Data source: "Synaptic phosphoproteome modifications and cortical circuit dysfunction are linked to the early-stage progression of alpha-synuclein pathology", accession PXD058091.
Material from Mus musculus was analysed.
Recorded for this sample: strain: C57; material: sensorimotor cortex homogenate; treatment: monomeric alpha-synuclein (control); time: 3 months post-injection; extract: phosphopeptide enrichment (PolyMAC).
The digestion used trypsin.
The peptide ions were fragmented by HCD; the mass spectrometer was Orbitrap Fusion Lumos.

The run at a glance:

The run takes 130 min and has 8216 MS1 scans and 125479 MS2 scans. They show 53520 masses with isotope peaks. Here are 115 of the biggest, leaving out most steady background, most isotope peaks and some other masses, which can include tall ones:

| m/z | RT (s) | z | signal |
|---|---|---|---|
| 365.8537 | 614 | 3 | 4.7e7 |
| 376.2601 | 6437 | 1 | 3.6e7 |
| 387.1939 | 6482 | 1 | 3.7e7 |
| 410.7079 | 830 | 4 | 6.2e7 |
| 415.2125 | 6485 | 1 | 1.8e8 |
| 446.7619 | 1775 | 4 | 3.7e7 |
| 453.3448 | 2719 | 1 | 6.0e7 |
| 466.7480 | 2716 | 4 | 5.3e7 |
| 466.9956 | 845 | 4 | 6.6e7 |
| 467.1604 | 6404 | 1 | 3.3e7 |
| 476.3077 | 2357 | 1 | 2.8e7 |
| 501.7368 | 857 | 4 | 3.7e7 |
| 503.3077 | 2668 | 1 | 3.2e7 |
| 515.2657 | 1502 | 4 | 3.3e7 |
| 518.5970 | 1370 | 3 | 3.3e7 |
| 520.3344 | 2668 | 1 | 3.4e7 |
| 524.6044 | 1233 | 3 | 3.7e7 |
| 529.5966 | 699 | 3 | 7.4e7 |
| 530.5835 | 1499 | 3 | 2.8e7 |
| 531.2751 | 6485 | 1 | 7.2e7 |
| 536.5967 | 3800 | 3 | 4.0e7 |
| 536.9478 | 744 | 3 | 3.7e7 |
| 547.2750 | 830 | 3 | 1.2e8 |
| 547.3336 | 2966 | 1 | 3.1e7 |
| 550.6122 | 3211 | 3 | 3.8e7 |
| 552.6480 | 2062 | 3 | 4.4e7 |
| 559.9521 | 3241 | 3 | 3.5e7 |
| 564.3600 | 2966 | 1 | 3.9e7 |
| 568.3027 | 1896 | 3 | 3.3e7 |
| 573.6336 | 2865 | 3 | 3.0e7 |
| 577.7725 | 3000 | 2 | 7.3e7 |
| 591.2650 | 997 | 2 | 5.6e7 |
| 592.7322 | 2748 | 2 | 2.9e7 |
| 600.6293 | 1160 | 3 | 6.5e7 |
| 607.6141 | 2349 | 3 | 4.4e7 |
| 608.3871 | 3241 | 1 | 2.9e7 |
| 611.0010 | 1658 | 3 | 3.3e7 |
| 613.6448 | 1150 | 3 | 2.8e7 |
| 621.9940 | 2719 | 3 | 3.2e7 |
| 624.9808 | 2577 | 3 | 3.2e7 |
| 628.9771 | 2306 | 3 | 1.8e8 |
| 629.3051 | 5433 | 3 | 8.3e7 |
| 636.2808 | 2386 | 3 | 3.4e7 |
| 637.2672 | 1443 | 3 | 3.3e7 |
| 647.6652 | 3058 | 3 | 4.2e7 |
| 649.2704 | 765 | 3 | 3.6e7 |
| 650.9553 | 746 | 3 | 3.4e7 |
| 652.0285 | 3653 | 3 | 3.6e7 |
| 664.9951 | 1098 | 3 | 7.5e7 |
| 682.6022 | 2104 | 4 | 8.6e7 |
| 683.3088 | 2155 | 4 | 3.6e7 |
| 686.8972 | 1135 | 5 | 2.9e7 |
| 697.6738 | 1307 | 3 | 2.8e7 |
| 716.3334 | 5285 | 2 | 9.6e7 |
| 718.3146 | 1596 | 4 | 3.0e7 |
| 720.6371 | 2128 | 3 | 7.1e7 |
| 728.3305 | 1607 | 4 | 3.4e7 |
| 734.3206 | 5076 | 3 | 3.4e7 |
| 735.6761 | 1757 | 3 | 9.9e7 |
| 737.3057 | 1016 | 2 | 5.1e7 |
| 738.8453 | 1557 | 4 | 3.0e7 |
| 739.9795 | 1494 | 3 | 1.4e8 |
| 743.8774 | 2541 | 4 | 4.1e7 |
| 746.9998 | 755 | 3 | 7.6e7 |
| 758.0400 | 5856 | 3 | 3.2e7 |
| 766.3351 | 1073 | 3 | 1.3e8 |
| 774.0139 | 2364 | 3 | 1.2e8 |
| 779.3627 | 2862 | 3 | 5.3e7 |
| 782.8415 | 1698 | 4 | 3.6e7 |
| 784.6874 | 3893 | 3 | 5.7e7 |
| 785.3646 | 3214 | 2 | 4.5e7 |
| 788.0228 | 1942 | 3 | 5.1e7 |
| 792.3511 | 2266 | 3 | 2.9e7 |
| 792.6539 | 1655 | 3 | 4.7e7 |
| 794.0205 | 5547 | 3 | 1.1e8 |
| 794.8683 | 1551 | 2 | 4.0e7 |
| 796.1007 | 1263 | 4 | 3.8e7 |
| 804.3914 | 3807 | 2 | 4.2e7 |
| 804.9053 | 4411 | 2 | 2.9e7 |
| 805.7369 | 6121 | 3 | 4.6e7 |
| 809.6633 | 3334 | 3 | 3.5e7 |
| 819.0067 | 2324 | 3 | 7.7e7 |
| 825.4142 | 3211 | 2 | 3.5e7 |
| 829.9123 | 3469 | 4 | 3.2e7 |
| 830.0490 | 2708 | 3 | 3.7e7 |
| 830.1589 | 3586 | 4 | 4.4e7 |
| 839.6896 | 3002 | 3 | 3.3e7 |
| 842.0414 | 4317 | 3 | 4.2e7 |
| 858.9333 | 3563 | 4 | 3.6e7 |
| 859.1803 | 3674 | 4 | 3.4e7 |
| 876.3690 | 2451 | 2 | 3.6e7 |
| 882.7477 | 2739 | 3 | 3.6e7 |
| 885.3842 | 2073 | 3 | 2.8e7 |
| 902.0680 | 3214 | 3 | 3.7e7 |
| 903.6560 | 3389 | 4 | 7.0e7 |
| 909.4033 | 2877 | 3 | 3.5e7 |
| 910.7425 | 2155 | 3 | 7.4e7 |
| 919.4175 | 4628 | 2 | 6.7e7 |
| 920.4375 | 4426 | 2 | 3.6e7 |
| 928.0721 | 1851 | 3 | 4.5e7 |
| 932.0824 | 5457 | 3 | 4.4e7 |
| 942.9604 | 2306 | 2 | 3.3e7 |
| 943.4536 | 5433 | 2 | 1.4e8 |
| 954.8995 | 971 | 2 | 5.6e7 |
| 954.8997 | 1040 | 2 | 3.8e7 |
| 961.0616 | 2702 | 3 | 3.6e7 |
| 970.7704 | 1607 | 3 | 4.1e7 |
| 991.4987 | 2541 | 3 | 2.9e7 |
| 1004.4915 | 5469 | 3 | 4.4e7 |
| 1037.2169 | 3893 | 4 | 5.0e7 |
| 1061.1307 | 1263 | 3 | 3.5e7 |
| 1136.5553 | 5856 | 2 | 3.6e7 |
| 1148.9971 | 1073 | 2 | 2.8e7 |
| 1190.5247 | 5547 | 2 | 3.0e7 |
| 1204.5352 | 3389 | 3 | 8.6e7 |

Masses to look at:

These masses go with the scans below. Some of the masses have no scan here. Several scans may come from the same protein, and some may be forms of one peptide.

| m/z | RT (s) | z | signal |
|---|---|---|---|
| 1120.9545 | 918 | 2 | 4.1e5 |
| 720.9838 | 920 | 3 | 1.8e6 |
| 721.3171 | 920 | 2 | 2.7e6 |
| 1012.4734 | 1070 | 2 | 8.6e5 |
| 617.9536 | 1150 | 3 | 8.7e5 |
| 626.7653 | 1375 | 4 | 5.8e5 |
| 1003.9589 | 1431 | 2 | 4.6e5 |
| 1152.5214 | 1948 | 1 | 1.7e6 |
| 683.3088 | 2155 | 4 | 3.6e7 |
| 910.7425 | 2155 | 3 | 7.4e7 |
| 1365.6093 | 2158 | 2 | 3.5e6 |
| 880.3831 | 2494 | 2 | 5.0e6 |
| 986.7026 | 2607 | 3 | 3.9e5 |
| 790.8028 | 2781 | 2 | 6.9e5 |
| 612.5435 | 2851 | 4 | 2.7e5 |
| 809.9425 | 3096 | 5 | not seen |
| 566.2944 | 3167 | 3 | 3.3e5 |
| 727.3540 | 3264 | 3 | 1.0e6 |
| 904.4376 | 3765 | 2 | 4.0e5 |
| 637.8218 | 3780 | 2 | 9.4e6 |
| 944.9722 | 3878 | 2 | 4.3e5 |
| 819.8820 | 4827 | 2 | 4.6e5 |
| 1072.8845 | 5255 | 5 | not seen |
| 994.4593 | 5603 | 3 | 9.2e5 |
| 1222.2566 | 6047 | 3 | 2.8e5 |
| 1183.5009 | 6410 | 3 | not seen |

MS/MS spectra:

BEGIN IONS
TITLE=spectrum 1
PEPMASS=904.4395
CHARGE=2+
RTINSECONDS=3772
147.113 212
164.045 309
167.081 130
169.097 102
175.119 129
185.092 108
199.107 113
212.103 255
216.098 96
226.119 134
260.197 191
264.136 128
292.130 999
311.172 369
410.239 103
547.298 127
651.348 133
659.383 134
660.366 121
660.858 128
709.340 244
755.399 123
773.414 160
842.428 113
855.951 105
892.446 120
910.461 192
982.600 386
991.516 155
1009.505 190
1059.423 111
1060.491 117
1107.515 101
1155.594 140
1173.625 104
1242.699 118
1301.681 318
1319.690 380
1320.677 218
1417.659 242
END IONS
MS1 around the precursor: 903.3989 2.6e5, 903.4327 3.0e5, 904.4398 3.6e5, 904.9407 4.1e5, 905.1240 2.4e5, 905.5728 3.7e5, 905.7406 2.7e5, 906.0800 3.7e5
Ion assignments: [(147.113, "y1"), (260.197, "y2"), (264.136, "a3"), (292.130, "b3"), (311.172, "internal VPN"), (410.239, "internal VPNV"), (547.298, "internal PNVVH"), (709.340, "y12^2+"), (910.461, "y8-H3PO4"), (1107.515, "y9"), (1319.690, "y12-H3PO4"), (1417.659, "y12")]
Plausible peptides:
- SGFVPNVVHS[Phospho]SEEVIK | 0.55
- SGFVPNVVHSS[Phospho]EEVIK | 0.35
Protein: Ras-related protein Rab-39B (Rab39b, Q8BHC1)

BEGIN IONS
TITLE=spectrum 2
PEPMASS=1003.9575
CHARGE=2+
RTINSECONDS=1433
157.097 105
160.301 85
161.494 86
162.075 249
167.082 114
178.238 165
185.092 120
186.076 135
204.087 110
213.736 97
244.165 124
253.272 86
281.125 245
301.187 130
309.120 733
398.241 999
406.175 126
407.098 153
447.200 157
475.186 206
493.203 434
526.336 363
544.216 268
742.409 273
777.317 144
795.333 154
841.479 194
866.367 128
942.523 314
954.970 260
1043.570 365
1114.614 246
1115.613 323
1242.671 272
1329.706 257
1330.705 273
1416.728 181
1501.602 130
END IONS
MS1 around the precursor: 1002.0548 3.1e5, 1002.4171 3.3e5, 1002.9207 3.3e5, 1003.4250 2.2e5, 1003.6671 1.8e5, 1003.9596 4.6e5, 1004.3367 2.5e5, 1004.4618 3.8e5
Ion assignments: [(157.097, "internal PS-CO"), (167.082, "internal PS-H2O"), (185.092, "internal PS"), (244.165, "y2"), (301.187, "y3"), (309.120, "b4-H3PO4"), (398.241, "y4"), (406.175, "b5-H3PO4"), (407.098, "b4"), (493.203, "b6-H3PO4"), (526.336, "y5"), (742.409, "y7"), (795.333, "b10-H3PO4"), (841.479, "y8"), (866.367, "b11-H3PO4"), (942.523, "y9"), (954.970, "prec-H3PO4^2+"), (1043.570, "y10"), (1114.614, "y11"), (1115.613, "y11 isotope"), (1242.671, "y13"), (1329.706, "y14"), (1330.705, "y14 isotope"), (1416.728, "y15")]
Plausible peptides:
- [Gln->pyro-Glu]-QAS[Phospho]GPSSSGAATTVSEKPGPK | 0.70
- [Gln->pyro-Glu]-QASGPS[Phospho]SSGAATTVSEKPGPK | 0.30
Protein: CAP-Gly domain-containing linker protein 2 (Clip2, Q9Z0H8)

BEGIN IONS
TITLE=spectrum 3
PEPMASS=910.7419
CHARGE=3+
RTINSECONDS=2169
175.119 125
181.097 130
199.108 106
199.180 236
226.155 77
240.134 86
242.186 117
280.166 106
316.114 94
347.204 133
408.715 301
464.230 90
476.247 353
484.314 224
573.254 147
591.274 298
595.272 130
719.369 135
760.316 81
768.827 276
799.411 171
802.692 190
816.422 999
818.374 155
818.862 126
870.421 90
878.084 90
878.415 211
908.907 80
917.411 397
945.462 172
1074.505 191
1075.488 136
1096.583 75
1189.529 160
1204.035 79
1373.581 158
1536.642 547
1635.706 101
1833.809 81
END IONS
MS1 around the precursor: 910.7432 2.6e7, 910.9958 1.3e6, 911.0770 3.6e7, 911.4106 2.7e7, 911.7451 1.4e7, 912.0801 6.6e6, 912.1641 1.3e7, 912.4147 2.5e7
Ion assignments: [(175.119, "y1"), (181.097, "internal PT-H2O"), (199.108, "internal PT"), (199.180, "a2"), (226.155, "internal PK"), (242.186, "internal LK"), (316.114, "internal EGE"), (347.204, "y3"), (408.715, "y7^2+"), (464.230, "y8-H2O^2+"), (476.247, "y4"), (484.314, "b4"), (591.274, "y5"), (595.272, "y10^2+"), (719.369, "y6"), (768.827, "y13-H3PO4^2+"), (799.411, "b7"), (816.422, "y7"), (878.084, "prec-H3PO4^3+"), (878.415, "prec-H3PO4^3+ isotope"), (908.907, "b16-H3PO4^2+"), (917.411, "y16-H3PO4^2+"), (945.462, "y8"), (1074.505, "y9"), (1096.583, "b10"), (1189.529, "y10"), (1373.581, "y12-H3PO4"), (1536.642, "y13-H3PO4"), (1635.706, "y14-H3PO4"), (1833.809, "y16-H3PO4")]
Plausible peptides:
- LLKEGEEPTVYS[Phospho]DDEEPKDETAR | 0.99
Protein: Membrane-associated progesterone receptor component 1 (Pgrmc1, O55022)

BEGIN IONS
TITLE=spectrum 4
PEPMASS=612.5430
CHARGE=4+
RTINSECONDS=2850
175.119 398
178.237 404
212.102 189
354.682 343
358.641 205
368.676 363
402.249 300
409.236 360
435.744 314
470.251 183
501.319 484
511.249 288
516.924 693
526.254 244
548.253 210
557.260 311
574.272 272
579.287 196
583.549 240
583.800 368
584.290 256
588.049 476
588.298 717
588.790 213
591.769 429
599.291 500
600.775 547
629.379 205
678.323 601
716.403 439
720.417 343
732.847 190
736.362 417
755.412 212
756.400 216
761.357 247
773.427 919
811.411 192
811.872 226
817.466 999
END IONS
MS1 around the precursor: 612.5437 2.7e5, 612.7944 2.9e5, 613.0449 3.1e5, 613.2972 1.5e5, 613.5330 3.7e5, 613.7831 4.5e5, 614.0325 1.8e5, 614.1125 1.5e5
Ion assignments: [(175.119, "y1"), (368.676, "b7^2+"), (402.249, "y3"), (435.744, "y8^2+"), (470.251, "y9-H3PO4^2+"), (501.319, "y4"), (548.253, "b10-H2O^2+"), (557.260, "b10^2+"), (588.049, "prec-H3PO4^4+"), (588.298, "prec-H3PO4^4+ isotope"), (591.769, "b11-H2O^2+"), (599.291, "b6"), (600.775, "b11^2+"), (629.379, "y5"), (716.403, "y6"), (736.362, "b7"), (755.412, "y7-H2O"), (756.400, "y7-NH3"), (773.427, "y7")]
Plausible peptides:
- RGAQADHFTESPLS[Phospho]PGSQVQVR | 0.75
- RGAQADHFTES[Phospho]PLSPGSQVQVR | 0.20
Protein: Alanyl-tRNA editing protein Aarsd1 (Aarsd1, Q3THG9)

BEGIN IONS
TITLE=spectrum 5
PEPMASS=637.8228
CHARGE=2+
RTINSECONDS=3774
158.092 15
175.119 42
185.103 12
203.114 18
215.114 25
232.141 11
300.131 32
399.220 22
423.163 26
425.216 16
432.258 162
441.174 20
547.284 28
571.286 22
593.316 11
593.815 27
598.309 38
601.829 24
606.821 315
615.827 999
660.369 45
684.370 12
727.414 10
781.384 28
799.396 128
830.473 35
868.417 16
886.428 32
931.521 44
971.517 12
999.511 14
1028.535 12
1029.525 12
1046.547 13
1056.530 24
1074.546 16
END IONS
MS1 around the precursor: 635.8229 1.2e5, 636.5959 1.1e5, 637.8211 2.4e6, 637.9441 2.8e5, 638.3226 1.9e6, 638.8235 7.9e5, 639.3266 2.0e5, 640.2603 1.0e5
Ion assignments: [(158.092, "y1-NH3"), (175.119, "y1"), (432.258, "y4"), (727.414, "y7-H2O"), (1028.535, "y9-H2O"), (1046.547, "y9")]
Plausible peptides:
- DLWDEAILGSR | 0.45
Protein: Gm1070 protein (Gm1070, Q3UWW8), if the peptide is right

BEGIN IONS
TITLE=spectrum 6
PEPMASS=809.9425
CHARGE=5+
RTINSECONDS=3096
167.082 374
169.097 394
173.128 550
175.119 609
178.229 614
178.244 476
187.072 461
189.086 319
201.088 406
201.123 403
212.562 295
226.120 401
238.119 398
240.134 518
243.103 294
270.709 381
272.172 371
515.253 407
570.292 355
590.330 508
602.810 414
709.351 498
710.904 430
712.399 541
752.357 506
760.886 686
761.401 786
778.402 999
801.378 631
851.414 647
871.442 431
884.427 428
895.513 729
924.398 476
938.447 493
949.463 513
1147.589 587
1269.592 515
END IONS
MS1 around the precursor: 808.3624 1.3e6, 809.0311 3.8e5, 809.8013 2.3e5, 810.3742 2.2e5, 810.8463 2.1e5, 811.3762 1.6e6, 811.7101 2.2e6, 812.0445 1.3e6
Ion assignments: -
Plausible peptides: no reliable match

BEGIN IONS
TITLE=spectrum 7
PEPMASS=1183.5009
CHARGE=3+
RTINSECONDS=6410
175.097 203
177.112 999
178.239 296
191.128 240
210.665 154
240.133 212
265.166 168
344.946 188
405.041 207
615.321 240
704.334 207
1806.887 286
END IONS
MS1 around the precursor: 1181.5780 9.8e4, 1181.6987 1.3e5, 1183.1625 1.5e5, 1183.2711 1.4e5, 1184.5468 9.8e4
Ion assignments: [(240.133, "b3")]
Plausible peptides:
- AAPLTS[Phospho]KS[Phospho]WMEDNAFRT[Phospho]DNGNNLLPFQDR | 0.15
- AAPLT[Phospho]S[Phospho]KS[Phospho]WMEDNAFRTDNGNNLLPFQDR | 0.15
- AAPLT[Phospho]S[Phospho]KSWMEDNAFRT[Phospho]DNGNNLLPFQDR | 0.10
- AAPLT[Phospho]SKS[Phospho]WMEDNAFRT[Phospho]DNGNNLLPFQDR | 0.10
Protein: Cytoplasmic polyadenylation element-binding protein 3 (Cpeb3, Q7TN99), if the peptide is right

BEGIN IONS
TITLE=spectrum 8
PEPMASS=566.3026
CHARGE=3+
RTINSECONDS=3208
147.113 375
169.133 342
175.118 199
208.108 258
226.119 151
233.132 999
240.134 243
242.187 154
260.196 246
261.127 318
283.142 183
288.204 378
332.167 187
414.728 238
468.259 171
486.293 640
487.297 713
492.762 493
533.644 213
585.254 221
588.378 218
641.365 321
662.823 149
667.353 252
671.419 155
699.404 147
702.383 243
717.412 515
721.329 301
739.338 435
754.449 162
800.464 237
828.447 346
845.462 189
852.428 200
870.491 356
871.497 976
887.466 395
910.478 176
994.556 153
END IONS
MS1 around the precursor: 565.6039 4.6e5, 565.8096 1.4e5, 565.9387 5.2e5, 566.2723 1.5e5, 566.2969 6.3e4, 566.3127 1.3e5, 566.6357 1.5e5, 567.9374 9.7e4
Ion assignments: [(147.113, "y1"), (242.187, "b2"), (414.728, "y7-NH3^2+"), (533.644, "prec-H3PO4^3+"), (588.378, "y5"), (641.365, "b7-H3PO4"), (699.404, "y6-H2O"), (717.412, "y6"), (721.329, "b7-H2O"), (739.338, "b7"), (754.449, "b8-H3PO4"), (828.447, "y7-NH3"), (845.462, "y7"), (852.428, "b8")]
Plausible peptides:
- KIS[Phospho]GTTALQEALKEK | 0.50
- KISGT[Phospho]TALQEALKEK | 0.30
- KISGTT[Phospho]ALQEALKEK | 0.10
Protein: CAP-Gly domain-containing linker protein 2 (Clip2, Q9Z0H8) (or a close relative)

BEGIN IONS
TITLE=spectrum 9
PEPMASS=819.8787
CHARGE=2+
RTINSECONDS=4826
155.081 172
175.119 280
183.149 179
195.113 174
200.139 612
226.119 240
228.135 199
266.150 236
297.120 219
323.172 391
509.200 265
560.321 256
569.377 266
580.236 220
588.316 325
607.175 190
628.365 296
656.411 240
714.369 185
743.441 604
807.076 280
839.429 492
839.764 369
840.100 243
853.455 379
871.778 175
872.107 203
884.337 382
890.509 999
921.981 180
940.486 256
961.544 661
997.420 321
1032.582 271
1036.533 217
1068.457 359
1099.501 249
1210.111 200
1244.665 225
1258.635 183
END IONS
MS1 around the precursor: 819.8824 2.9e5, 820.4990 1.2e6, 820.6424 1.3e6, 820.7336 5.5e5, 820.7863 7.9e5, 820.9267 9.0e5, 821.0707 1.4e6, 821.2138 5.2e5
Ion assignments: [(175.119, "y1"), (297.120, "b3-H3PO4"), (509.200, "b5-H3PO4"), (569.377, "y5"), (580.236, "b6-H3PO4"), (607.175, "b5"), (656.411, "y6"), (714.369, "y14-H3PO4^2+"), (743.441, "y7"), (890.509, "y8"), (961.544, "y9"), (1032.582, "y10"), (1244.665, "y12")]
Plausible peptides:
- [Acetyl]-ANS[Phospho]PDAAFSSPALLR | 0.99
Protein: Phosphorylase b kinase regulatory subunit beta (Phkb, Q7TSH2)

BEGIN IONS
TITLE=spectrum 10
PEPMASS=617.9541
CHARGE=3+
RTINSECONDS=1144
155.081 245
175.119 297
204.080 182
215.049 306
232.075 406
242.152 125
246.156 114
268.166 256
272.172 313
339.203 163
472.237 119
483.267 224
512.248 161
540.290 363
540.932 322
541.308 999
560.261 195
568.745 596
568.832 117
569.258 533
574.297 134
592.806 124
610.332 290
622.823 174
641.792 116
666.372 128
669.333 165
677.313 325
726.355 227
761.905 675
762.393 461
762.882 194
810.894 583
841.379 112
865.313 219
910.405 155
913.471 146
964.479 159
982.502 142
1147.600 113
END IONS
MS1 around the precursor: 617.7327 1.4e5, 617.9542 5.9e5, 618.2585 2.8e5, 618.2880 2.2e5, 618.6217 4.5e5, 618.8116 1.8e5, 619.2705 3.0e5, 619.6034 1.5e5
Ion assignments: [(175.119, "y1"), (204.080, "a2"), (232.075, "b2"), (242.152, "internal GLA"), (268.166, "internal PGL"), (339.203, "internal PGLA"), (540.932, "y17^3+"), (541.308, "y5"), (592.806, "y13-H3PO4^2+"), (610.332, "y6-H3PO4"), (641.792, "y13^2+"), (677.313, "y14^2+"), (761.905, "y17-H3PO4^2+"), (810.894, "y17^2+")]
Plausible peptides:
- AC[Carbamidomethyl]PGLAGSASGSKS[Phospho]PPATR | 0.80
Protein: Protein capicua homolog (Cic, Q924A2), if the peptide is right

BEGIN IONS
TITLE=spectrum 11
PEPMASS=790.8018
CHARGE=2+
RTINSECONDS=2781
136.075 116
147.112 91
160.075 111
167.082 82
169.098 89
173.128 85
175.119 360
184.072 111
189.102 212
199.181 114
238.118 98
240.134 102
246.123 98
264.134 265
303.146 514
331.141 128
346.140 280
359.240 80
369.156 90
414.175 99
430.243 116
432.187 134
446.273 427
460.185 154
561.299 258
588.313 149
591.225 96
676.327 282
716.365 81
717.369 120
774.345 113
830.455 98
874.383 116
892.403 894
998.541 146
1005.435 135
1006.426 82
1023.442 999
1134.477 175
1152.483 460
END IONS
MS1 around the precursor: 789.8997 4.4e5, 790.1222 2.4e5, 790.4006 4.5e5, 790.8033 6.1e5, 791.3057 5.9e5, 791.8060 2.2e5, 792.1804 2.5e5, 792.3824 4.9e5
Ion assignments: [(175.119, "y1"), (184.072, "b3-H3PO4"), (331.141, "b4-H3PO4"), (359.240, "y3"), (446.273, "y4"), (460.185, "b5-H3PO4"), (561.299, "y5"), (591.225, "b6-H3PO4"), (676.327, "y6"), (874.383, "y8-H2O"), (892.403, "y8"), (1005.435, "y9-H2O"), (1023.442, "y9"), (1134.477, "y10-H2O"), (1152.483, "y10")]
Plausible peptides:
- GGS[Phospho]FEMTDDDSAIR | 0.99
Protein: ATP-dependent RNA helicase DHX30 (Dhx30, Q99PU8)

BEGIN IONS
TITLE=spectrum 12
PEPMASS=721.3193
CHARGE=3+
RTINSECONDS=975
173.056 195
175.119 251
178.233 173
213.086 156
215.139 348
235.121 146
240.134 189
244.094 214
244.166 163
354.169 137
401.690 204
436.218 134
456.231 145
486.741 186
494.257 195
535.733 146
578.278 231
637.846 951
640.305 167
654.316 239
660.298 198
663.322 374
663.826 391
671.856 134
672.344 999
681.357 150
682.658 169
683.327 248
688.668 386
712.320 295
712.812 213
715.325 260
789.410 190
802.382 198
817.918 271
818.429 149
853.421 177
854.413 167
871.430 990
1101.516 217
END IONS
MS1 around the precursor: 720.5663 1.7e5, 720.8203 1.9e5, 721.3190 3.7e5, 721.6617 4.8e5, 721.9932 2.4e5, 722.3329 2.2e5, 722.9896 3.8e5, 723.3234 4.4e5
Ion assignments: [(175.119, "y1"), (456.231, "y4"), (578.278, "y11^2+"), (712.320, "y14-NH3^2+"), (853.421, "y8")]
Plausible peptides:
- DSLS[Phospho]THTSPSQSPNSVHGSR at M+1 | 0.15
- DSLSTHTS[Phospho]PSQSPNSVHGSR at M+1 | 0.10
- DSLSTHTSPSQS[Phospho]PNSVHGSR at M+1 | 0.10
- DS[Phospho]LSTHTSPSQSPNSVHGSR at M+1 | 0.05
Protein: Rabenosyn-5 (Rbsn, Q80Y56), if the peptide is right

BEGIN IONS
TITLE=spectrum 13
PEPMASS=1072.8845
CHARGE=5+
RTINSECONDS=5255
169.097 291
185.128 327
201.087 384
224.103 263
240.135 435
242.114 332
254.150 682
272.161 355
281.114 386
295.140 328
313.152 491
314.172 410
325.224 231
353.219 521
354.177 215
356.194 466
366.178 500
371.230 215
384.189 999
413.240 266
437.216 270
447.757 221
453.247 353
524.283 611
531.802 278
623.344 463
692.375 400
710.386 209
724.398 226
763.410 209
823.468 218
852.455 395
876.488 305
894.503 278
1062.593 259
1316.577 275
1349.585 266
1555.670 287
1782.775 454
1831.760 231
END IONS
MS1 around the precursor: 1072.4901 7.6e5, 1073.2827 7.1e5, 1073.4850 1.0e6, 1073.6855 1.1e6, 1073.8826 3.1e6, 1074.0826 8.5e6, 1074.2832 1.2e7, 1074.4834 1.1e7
Ion assignments: -
Plausible peptides: no peptide assigned

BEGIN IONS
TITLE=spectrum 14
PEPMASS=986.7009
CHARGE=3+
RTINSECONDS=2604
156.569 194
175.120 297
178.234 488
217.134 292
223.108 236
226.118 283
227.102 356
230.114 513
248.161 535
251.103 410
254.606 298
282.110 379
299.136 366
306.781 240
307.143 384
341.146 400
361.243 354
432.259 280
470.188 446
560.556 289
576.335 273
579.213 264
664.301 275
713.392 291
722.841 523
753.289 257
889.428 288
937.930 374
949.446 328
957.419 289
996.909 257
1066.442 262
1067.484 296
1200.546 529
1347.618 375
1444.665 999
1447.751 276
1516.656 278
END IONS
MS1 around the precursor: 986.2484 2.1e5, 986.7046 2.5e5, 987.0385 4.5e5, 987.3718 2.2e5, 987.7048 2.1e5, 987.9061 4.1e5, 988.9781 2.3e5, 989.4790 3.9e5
Ion assignments: [(223.108, "a2"), (248.161, "y2"), (251.103, "b2"), (341.146, "internal PEN"), (361.243, "y3"), (470.188, "internal PENE"), (576.335, "y5"), (713.392, "y6"), (722.841, "y12^2+"), (957.419, "y16^2+"), (1200.546, "y10"), (1347.618, "y11"), (1444.665, "y12")]
Plausible peptides:
- YSDTT[Phospho]DS[Phospho]DPENEPFDEDQHSQITK | 0.35
- YSDT[Phospho]TDS[Phospho]DPENEPFDEDQHSQITK | 0.30
- YSDT[Phospho]T[Phospho]DSDPENEPFDEDQHSQITK | 0.15
Protein: Phosphatidylinositol 3,4,5-trisphosphate 3-phosphatase and dual-specificity protein phosphatase PTEN (Pten, Q3UUN5), if the peptide is right

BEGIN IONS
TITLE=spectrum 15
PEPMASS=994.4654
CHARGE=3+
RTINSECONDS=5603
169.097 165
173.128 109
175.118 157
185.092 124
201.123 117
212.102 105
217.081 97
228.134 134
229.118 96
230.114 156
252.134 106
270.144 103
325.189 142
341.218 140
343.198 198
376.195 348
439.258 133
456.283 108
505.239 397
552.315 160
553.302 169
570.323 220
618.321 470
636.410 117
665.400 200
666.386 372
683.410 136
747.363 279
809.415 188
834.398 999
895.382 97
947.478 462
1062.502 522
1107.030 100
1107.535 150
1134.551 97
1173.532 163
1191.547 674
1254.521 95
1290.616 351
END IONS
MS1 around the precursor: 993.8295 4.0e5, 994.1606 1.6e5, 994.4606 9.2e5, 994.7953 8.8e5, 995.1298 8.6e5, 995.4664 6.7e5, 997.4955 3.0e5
Ion assignments: [(169.097, "internal PA"), (173.128, "internal IS-CO"), (175.118, "y1"), (201.123, "internal IS"), (212.102, "b2-H2O"), (217.081, "internal SE"), (228.134, "internal IN"), (229.118, "internal EV"), (230.114, "b2"), (325.189, "b3-H2O"), (341.218, "internal LIN"), (343.198, "b3"), (376.195, "y3"), (439.258, "b4-NH3"), (456.283, "b4"), (505.239, "y4"), (552.315, "b5-H2O"), (553.302, "b5-NH3"), (570.323, "b5"), (618.321, "y5"), (665.400, "b6-H2O"), (666.386, "b6-NH3"), (683.410, "b6"), (747.363, "y6"), (834.398, "y7"), (947.478, "y8"), (1062.502, "y9"), (1173.532, "y10-H2O"), (1191.547, "y10"), (1290.616, "y11")]
Plausible peptides:
- QTLINIPALNDS[Phospho]DSEVEDISEIESNR | 0.70
- QTLINIPALNDSDS[Phospho]EVEDISEIESNR | 0.30
Protein: Tight junction protein 2 (Tjp2, Q9Z0U1)

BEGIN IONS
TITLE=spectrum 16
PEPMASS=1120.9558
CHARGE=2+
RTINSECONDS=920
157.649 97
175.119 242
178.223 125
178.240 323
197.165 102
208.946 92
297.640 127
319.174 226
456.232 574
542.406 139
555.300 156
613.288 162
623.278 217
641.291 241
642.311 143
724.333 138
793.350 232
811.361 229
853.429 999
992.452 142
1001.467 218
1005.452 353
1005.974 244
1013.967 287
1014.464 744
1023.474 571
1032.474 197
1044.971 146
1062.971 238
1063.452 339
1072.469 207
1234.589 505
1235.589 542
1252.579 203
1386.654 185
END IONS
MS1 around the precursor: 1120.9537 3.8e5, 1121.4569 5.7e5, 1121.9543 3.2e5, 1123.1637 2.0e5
Ion assignments: [(175.119, "y1"), (319.174, "y3"), (456.232, "y4"), (555.300, "y5"), (623.278, "b6-H2O"), (641.291, "b6"), (724.333, "b7-H2O"), (811.361, "b8-H3PO4"), (853.429, "y8"), (1234.589, "y12-H3PO4"), (1235.589, "y12-H3PO4 isotope")]
Plausible peptides:
- DSLSTHTS[Phospho]PSQS[Phospho]PNSVHGSR | 0.60
- DSLSTHTS[Phospho]PS[Phospho]QSPNSVHGSR | 0.15
- DSLSTHT[Phospho]SPSQS[Phospho]PNSVHGSR | 0.10
Protein: Rabenosyn-5 (Rbsn, Q80Y56)

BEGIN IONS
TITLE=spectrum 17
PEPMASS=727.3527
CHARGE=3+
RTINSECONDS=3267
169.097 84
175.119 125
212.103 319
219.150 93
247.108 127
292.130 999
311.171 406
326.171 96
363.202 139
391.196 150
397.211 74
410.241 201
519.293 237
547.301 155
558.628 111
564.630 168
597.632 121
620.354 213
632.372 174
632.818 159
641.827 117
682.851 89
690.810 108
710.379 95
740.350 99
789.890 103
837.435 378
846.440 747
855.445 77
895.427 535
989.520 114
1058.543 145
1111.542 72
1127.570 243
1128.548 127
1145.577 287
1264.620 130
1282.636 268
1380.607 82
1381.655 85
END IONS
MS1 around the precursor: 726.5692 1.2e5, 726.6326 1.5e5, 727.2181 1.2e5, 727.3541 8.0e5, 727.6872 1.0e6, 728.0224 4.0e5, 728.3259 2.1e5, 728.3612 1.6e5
Ion assignments: [(175.119, "y1"), (212.103, "internal PN"), (292.130, "b3"), (311.171, "internal VPN"), (363.202, "a4"), (391.196, "b4"), (410.241, "internal VPNV"), (519.293, "y4"), (547.301, "internal PNVVH"), (632.372, "y5"), (641.827, "y11-H3PO4^2+"), (690.810, "y11^2+"), (740.350, "y12^2+"), (789.890, "y13^2+"), (846.440, "b16-H3PO4^2+"), (895.427, "b16^2+"), (989.520, "y8"), (1058.543, "y9-H3PO4"), (1145.577, "y10-H3PO4"), (1282.636, "y11-H3PO4"), (1380.607, "y11")]
Plausible peptides:
- SGFVPNVVHSS[Phospho]EEVIKSER | 0.90
- SGFVPNVVHS[Phospho]SEEVIKSER | 0.10
Protein: Ras-related protein Rab-39B (Rab39b, Q8BHC1)

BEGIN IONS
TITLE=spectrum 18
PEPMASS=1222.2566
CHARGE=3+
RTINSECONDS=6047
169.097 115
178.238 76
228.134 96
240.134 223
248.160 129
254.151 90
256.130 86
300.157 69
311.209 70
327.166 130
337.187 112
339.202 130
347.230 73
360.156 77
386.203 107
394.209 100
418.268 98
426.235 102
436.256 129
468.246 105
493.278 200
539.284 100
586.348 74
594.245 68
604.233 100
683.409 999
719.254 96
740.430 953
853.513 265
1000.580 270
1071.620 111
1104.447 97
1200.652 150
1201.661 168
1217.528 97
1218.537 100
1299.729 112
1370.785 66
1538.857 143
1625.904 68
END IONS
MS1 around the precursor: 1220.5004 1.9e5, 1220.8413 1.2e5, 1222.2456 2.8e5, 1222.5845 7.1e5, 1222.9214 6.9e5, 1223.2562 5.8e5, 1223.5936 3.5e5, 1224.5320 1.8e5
Ion assignments: [(169.097, "internal PA"), (228.134, "internal LN"), (240.134, "internal PAA"), (248.160, "y2"), (254.151, "b3-H2O"), (256.130, "internal SPA"), (300.157, "internal AVE"), (327.166, "internal SPAA"), (337.187, "internal PPAA"), (339.202, "internal PAAV"), (347.230, "y3"), (360.156, "internal PFD"), (386.203, "b4"), (418.268, "y4"), (436.256, "internal PPAAV"), (468.246, "internal PAAVE"), (539.284, "internal PAAVEA"), (586.348, "y6"), (683.409, "y7"), (719.254, "internal PFDEDD"), (740.430, "y8"), (853.513, "y9"), (1000.580, "y10"), (1071.620, "y11"), (1104.447, "b10"), (1200.652, "y12"), (1201.661, "y12 isotope"), (1217.528, "b11"), (1218.537, "b11 isotope"), (1299.729, "y13"), (1538.857, "y16"), (1625.904, "y17")]
Plausible peptides:
- ASLNPFDEDDLSS[Phospho]PTEGAISPAAVEAFLGPPAAVTK | 0.60
- ASLNPFDEDDLSSPTEGAIS[Phospho]PAAVEAFLGPPAAVTK | 0.15
- ASLNPFDEDDLS[Phospho]SPTEGAISPAAVEAFLGPPAAVTK | 0.10
- ASLNPFDEDDLSSPT[Phospho]EGAISPAAVEAFLGPPAAVTK | 0.05
Protein: Rabenosyn-5 (Rbsn, Q80Y56)

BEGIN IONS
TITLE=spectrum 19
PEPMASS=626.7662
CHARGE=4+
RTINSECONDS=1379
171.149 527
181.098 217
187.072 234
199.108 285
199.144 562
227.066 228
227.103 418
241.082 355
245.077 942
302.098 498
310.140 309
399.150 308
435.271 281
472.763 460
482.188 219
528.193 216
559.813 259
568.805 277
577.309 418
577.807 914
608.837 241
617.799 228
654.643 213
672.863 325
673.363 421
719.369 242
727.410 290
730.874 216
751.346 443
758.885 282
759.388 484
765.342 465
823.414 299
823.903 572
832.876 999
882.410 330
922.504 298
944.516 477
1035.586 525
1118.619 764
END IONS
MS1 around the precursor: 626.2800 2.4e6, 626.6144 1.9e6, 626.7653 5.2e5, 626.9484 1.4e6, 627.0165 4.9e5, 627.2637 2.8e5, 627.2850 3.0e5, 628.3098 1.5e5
Ion assignments: [(187.072, "b2"), (472.763, "y8^2+"), (719.369, "y6"), (751.346, "y13-H3PO4^2+"), (832.876, "y14-H3PO4^2+"), (882.410, "y15-H3PO4^2+"), (944.516, "y8")]
Plausible peptides:
- EGEEPTVYS[Phospho]DDEEPKDETARK | 0.90
Protein: Membrane-associated progesterone receptor component 1 (Pgrmc1, O55022)

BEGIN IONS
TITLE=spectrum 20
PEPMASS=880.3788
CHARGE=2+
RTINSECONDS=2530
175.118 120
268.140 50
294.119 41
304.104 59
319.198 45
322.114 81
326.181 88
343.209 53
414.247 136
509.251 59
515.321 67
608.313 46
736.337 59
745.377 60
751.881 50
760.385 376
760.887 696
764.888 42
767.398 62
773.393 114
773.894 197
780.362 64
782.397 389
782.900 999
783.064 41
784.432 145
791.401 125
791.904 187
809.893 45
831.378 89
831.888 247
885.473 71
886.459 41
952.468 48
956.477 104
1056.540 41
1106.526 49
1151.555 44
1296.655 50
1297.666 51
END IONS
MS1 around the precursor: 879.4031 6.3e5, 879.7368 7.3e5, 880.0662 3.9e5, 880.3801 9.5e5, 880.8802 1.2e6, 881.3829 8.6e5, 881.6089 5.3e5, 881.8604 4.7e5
Ion assignments: [(175.118, "y1"), (268.140, "b2-H3PO4"), (326.181, "y3-NH3"), (343.209, "y3"), (414.247, "y4"), (767.398, "y7-NH3"), (784.432, "y7"), (831.378, "prec-H3PO4^2+"), (956.477, "y9"), (1296.655, "y13-H3PO4"), (1297.666, "y13-H3PO4 isotope")]
Plausible peptides:
- [Acetyl]-S[Phospho]RATS[Phospho]VGDQLEAPAR | 0.60
- [Acetyl]-S[Phospho]RAT[Phospho]SVGDQLEAPAR | 0.30
Protein: Phosphatidylinositol 3,4,5-trisphosphate 3-phosphatase and dual-specificity protein phosphatase PTEN (Pten, Q3UUN5)

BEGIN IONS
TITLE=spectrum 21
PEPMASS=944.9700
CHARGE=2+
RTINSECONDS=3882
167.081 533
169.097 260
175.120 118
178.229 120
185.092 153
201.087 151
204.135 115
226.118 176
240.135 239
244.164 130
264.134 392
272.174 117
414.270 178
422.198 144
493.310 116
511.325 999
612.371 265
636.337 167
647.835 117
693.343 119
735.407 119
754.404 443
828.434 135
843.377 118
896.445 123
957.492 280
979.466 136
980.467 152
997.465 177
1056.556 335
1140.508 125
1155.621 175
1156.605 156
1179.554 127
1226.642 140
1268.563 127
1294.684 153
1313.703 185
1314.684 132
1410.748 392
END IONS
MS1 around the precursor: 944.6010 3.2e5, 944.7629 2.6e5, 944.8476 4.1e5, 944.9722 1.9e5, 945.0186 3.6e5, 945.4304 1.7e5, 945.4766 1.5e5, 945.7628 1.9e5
Ion assignments: [(167.081, "internal PS-H2O"), (185.092, "internal PS"), (204.135, "y2"), (414.270, "y4"), (511.325, "y5"), (612.371, "y6"), (636.337, "b7-H3PO4"), (735.407, "b8-H3PO4"), (754.404, "y15^2+"), (828.434, "y8"), (957.492, "y9"), (1056.556, "y10"), (1155.621, "y11"), (1226.642, "y12"), (1313.703, "y13"), (1410.748, "y14")]
Plausible peptides:
- TIS[Phospho]PPSAVVETDTPPIGK | 0.50
- T[Phospho]ISPPSAVVETDTPPIGK | 0.50
Protein: Protein cordon-bleu (Cobl, Q5NBX1)

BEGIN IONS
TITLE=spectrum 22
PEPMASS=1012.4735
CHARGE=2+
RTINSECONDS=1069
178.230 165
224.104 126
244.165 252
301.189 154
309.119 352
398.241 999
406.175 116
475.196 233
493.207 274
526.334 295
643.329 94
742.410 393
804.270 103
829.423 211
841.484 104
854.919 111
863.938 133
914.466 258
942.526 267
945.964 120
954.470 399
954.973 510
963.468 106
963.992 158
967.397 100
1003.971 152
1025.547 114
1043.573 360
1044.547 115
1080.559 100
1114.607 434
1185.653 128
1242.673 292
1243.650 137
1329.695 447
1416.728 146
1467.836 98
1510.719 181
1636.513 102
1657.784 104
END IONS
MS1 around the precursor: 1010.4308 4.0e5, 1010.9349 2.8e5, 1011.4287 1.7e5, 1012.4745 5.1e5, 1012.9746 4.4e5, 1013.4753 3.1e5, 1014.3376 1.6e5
Ion assignments: [(244.165, "y2"), (301.189, "y3"), (398.241, "y4"), (526.334, "y5"), (742.410, "y7"), (829.423, "y18^2+"), (841.484, "y8"), (863.938, "y19-H3PO4^2+"), (942.526, "y9"), (963.468, "prec-H3PO4^2+"), (1003.971, "prec-NH3^2+"), (1025.547, "y10-H2O"), (1043.573, "y10"), (1114.607, "y11"), (1185.653, "y12"), (1242.673, "y13"), (1329.695, "y14"), (1416.728, "y15")]
Plausible peptides:
- QAS[Phospho]GPSSSGAATTVSEKPGPK | 0.95
Protein: CAP-Gly domain-containing linker protein 2 (Clip2, Q9Z0H8)

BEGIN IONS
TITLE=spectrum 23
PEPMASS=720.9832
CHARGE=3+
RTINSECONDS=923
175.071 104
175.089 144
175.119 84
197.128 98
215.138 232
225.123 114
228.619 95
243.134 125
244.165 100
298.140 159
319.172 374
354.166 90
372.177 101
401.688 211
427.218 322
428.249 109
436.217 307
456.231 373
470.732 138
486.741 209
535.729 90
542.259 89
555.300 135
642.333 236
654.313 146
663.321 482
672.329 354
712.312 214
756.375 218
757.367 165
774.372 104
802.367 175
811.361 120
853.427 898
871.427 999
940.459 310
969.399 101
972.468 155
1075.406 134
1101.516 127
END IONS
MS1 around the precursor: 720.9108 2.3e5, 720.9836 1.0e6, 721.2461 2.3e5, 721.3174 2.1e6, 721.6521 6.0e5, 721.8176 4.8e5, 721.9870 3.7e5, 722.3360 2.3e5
Ion assignments: [(175.071, "a2"), (175.119, "y1"), (228.619, "y4^2+"), (298.140, "b3-H2O"), (319.172, "y3"), (427.218, "y8^2+"), (456.231, "y4"), (470.732, "y9^2+"), (555.300, "y5"), (642.333, "y6"), (756.375, "y7"), (811.361, "b8-H3PO4"), (853.427, "y8"), (940.459, "y9"), (1075.406, "b10-H2O")]
Plausible peptides:
- DSLSTHTS[Phospho]PSQSPNSVHGSR | 0.40
- DS[Phospho]LSTHTSPSQSPNSVHGSR | 0.20
- DSLS[Phospho]THTSPSQSPNSVHGSR | 0.15
- DSLSTHT[Phospho]SPSQSPNSVHGSR | 0.05
Protein: Rabenosyn-5 (Rbsn, Q80Y56), if the peptide is right

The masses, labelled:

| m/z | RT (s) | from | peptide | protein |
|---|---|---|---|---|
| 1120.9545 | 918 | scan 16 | DSLSTHTS[Phospho]PSQS[Phospho]PNSVHGSR (site uncertain) | Rbsn |
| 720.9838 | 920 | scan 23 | DSLSTHTS[Phospho]PSQSPNSVHGSR (only a guess) | Rbsn, if the peptide is right |
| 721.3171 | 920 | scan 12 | DSLS[Phospho]THTSPSQSPNSVHGSR at M+1 (only a guess) | Rbsn, if the peptide is right |
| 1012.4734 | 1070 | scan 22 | QAS[Phospho]GPSSSGAATTVSEKPGPK | Clip2 |
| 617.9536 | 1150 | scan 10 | AC[Carbamidomethyl]PGLAGSASGSKS[Phospho]PPATR (uncertain) | Cic, if the peptide is right |
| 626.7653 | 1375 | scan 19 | EGEEPTVYS[Phospho]DDEEPKDETARK | Pgrmc1 |
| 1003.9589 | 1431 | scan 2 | [Gln->pyro-Glu]-QAS[Phospho]GPSSSGAATTVSEKPGPK (site uncertain) | Clip2 |
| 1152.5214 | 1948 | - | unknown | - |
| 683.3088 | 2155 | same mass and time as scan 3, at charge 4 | LLKEGEEPTVYS[Phospho]DDEEPKDETAR | Pgrmc1 |
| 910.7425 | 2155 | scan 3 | LLKEGEEPTVYS[Phospho]DDEEPKDETAR | Pgrmc1 |
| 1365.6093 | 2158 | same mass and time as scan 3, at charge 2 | LLKEGEEPTVYS[Phospho]DDEEPKDETAR | Pgrmc1 |
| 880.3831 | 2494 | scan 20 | [Acetyl]-S[Phospho]RATS[Phospho]VGDQLEAPAR (site uncertain) | Pten |
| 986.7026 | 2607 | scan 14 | YSDTT[Phospho]DS[Phospho]DPENEPFDEDQHSQITK (only a guess) | Pten, if the peptide is right |
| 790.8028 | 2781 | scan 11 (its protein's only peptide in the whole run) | GGS[Phospho]FEMTDDDSAIR | Dhx30 (rests on one peptide) |
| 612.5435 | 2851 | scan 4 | RGAQADHFTESPLS[Phospho]PGSQVQVR (site uncertain) | Aarsd1 |
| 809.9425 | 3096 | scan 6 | unknown | - |
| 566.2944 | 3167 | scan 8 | KIS[Phospho]GTTALQEALKEK (site uncertain) | Clip2 (or a close relative) |
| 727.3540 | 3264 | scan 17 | SGFVPNVVHSS[Phospho]EEVIKSER (site uncertain) | Rab39b |
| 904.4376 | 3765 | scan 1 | SGFVPNVVHS[Phospho]SEEVIK (site uncertain) | Rab39b |
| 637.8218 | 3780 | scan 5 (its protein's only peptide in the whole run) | DLWDEAILGSR (only a guess) | Gm1070 protein (Q3UWW8), if the peptide is right (rests on one peptide) |
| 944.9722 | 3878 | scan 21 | TIS[Phospho]PPSAVVETDTPPIGK (site uncertain) | Cobl |
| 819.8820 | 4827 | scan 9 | [Acetyl]-ANS[Phospho]PDAAFSSPALLR | Phkb |
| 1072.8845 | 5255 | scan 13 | unknown | - |
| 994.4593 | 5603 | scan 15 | QTLINIPALNDS[Phospho]DSEVEDISEIESNR (site uncertain) | Tjp2 |
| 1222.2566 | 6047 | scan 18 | ASLNPFDEDDLSS[Phospho]PTEGAISPAAVEAFLGPPAAVTK (site uncertain) | Rbsn |
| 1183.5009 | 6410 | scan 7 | AAPLTS[Phospho]KS[Phospho]WMEDNAFRT[Phospho]DNGNNLLPFQDR (only a guess) | Cpeb3, if the peptide is right |

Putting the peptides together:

- Scans 1 and 17: 2 peptides of Ras-related protein Rab-39B (Rab39b, Q8BHC1). These scans cover residues 191-209 of its 213 residues.
- Scans 2, 8 and 22: 2 peptides of CAP-Gly domain-containing linker protein 2 (Clip2, Q9Z0H8). These scans cover residues 48-68 and 351-365 of its 1047 residues. 1 of the peptides could also come from a close relative.
- Scans 3 and 19: 2 peptides of Membrane-associated progesterone receptor component 1 (Pgrmc1, O55022). These scans cover residues 170-193 of its 195 residues.
- Scans 16 and 18: 2 peptides of Rabenosyn-5 (Rbsn, Q80Y56). These scans cover residues 207-226 and 623-658 of its 783 residues. Scans 12 and 23 may belong here too.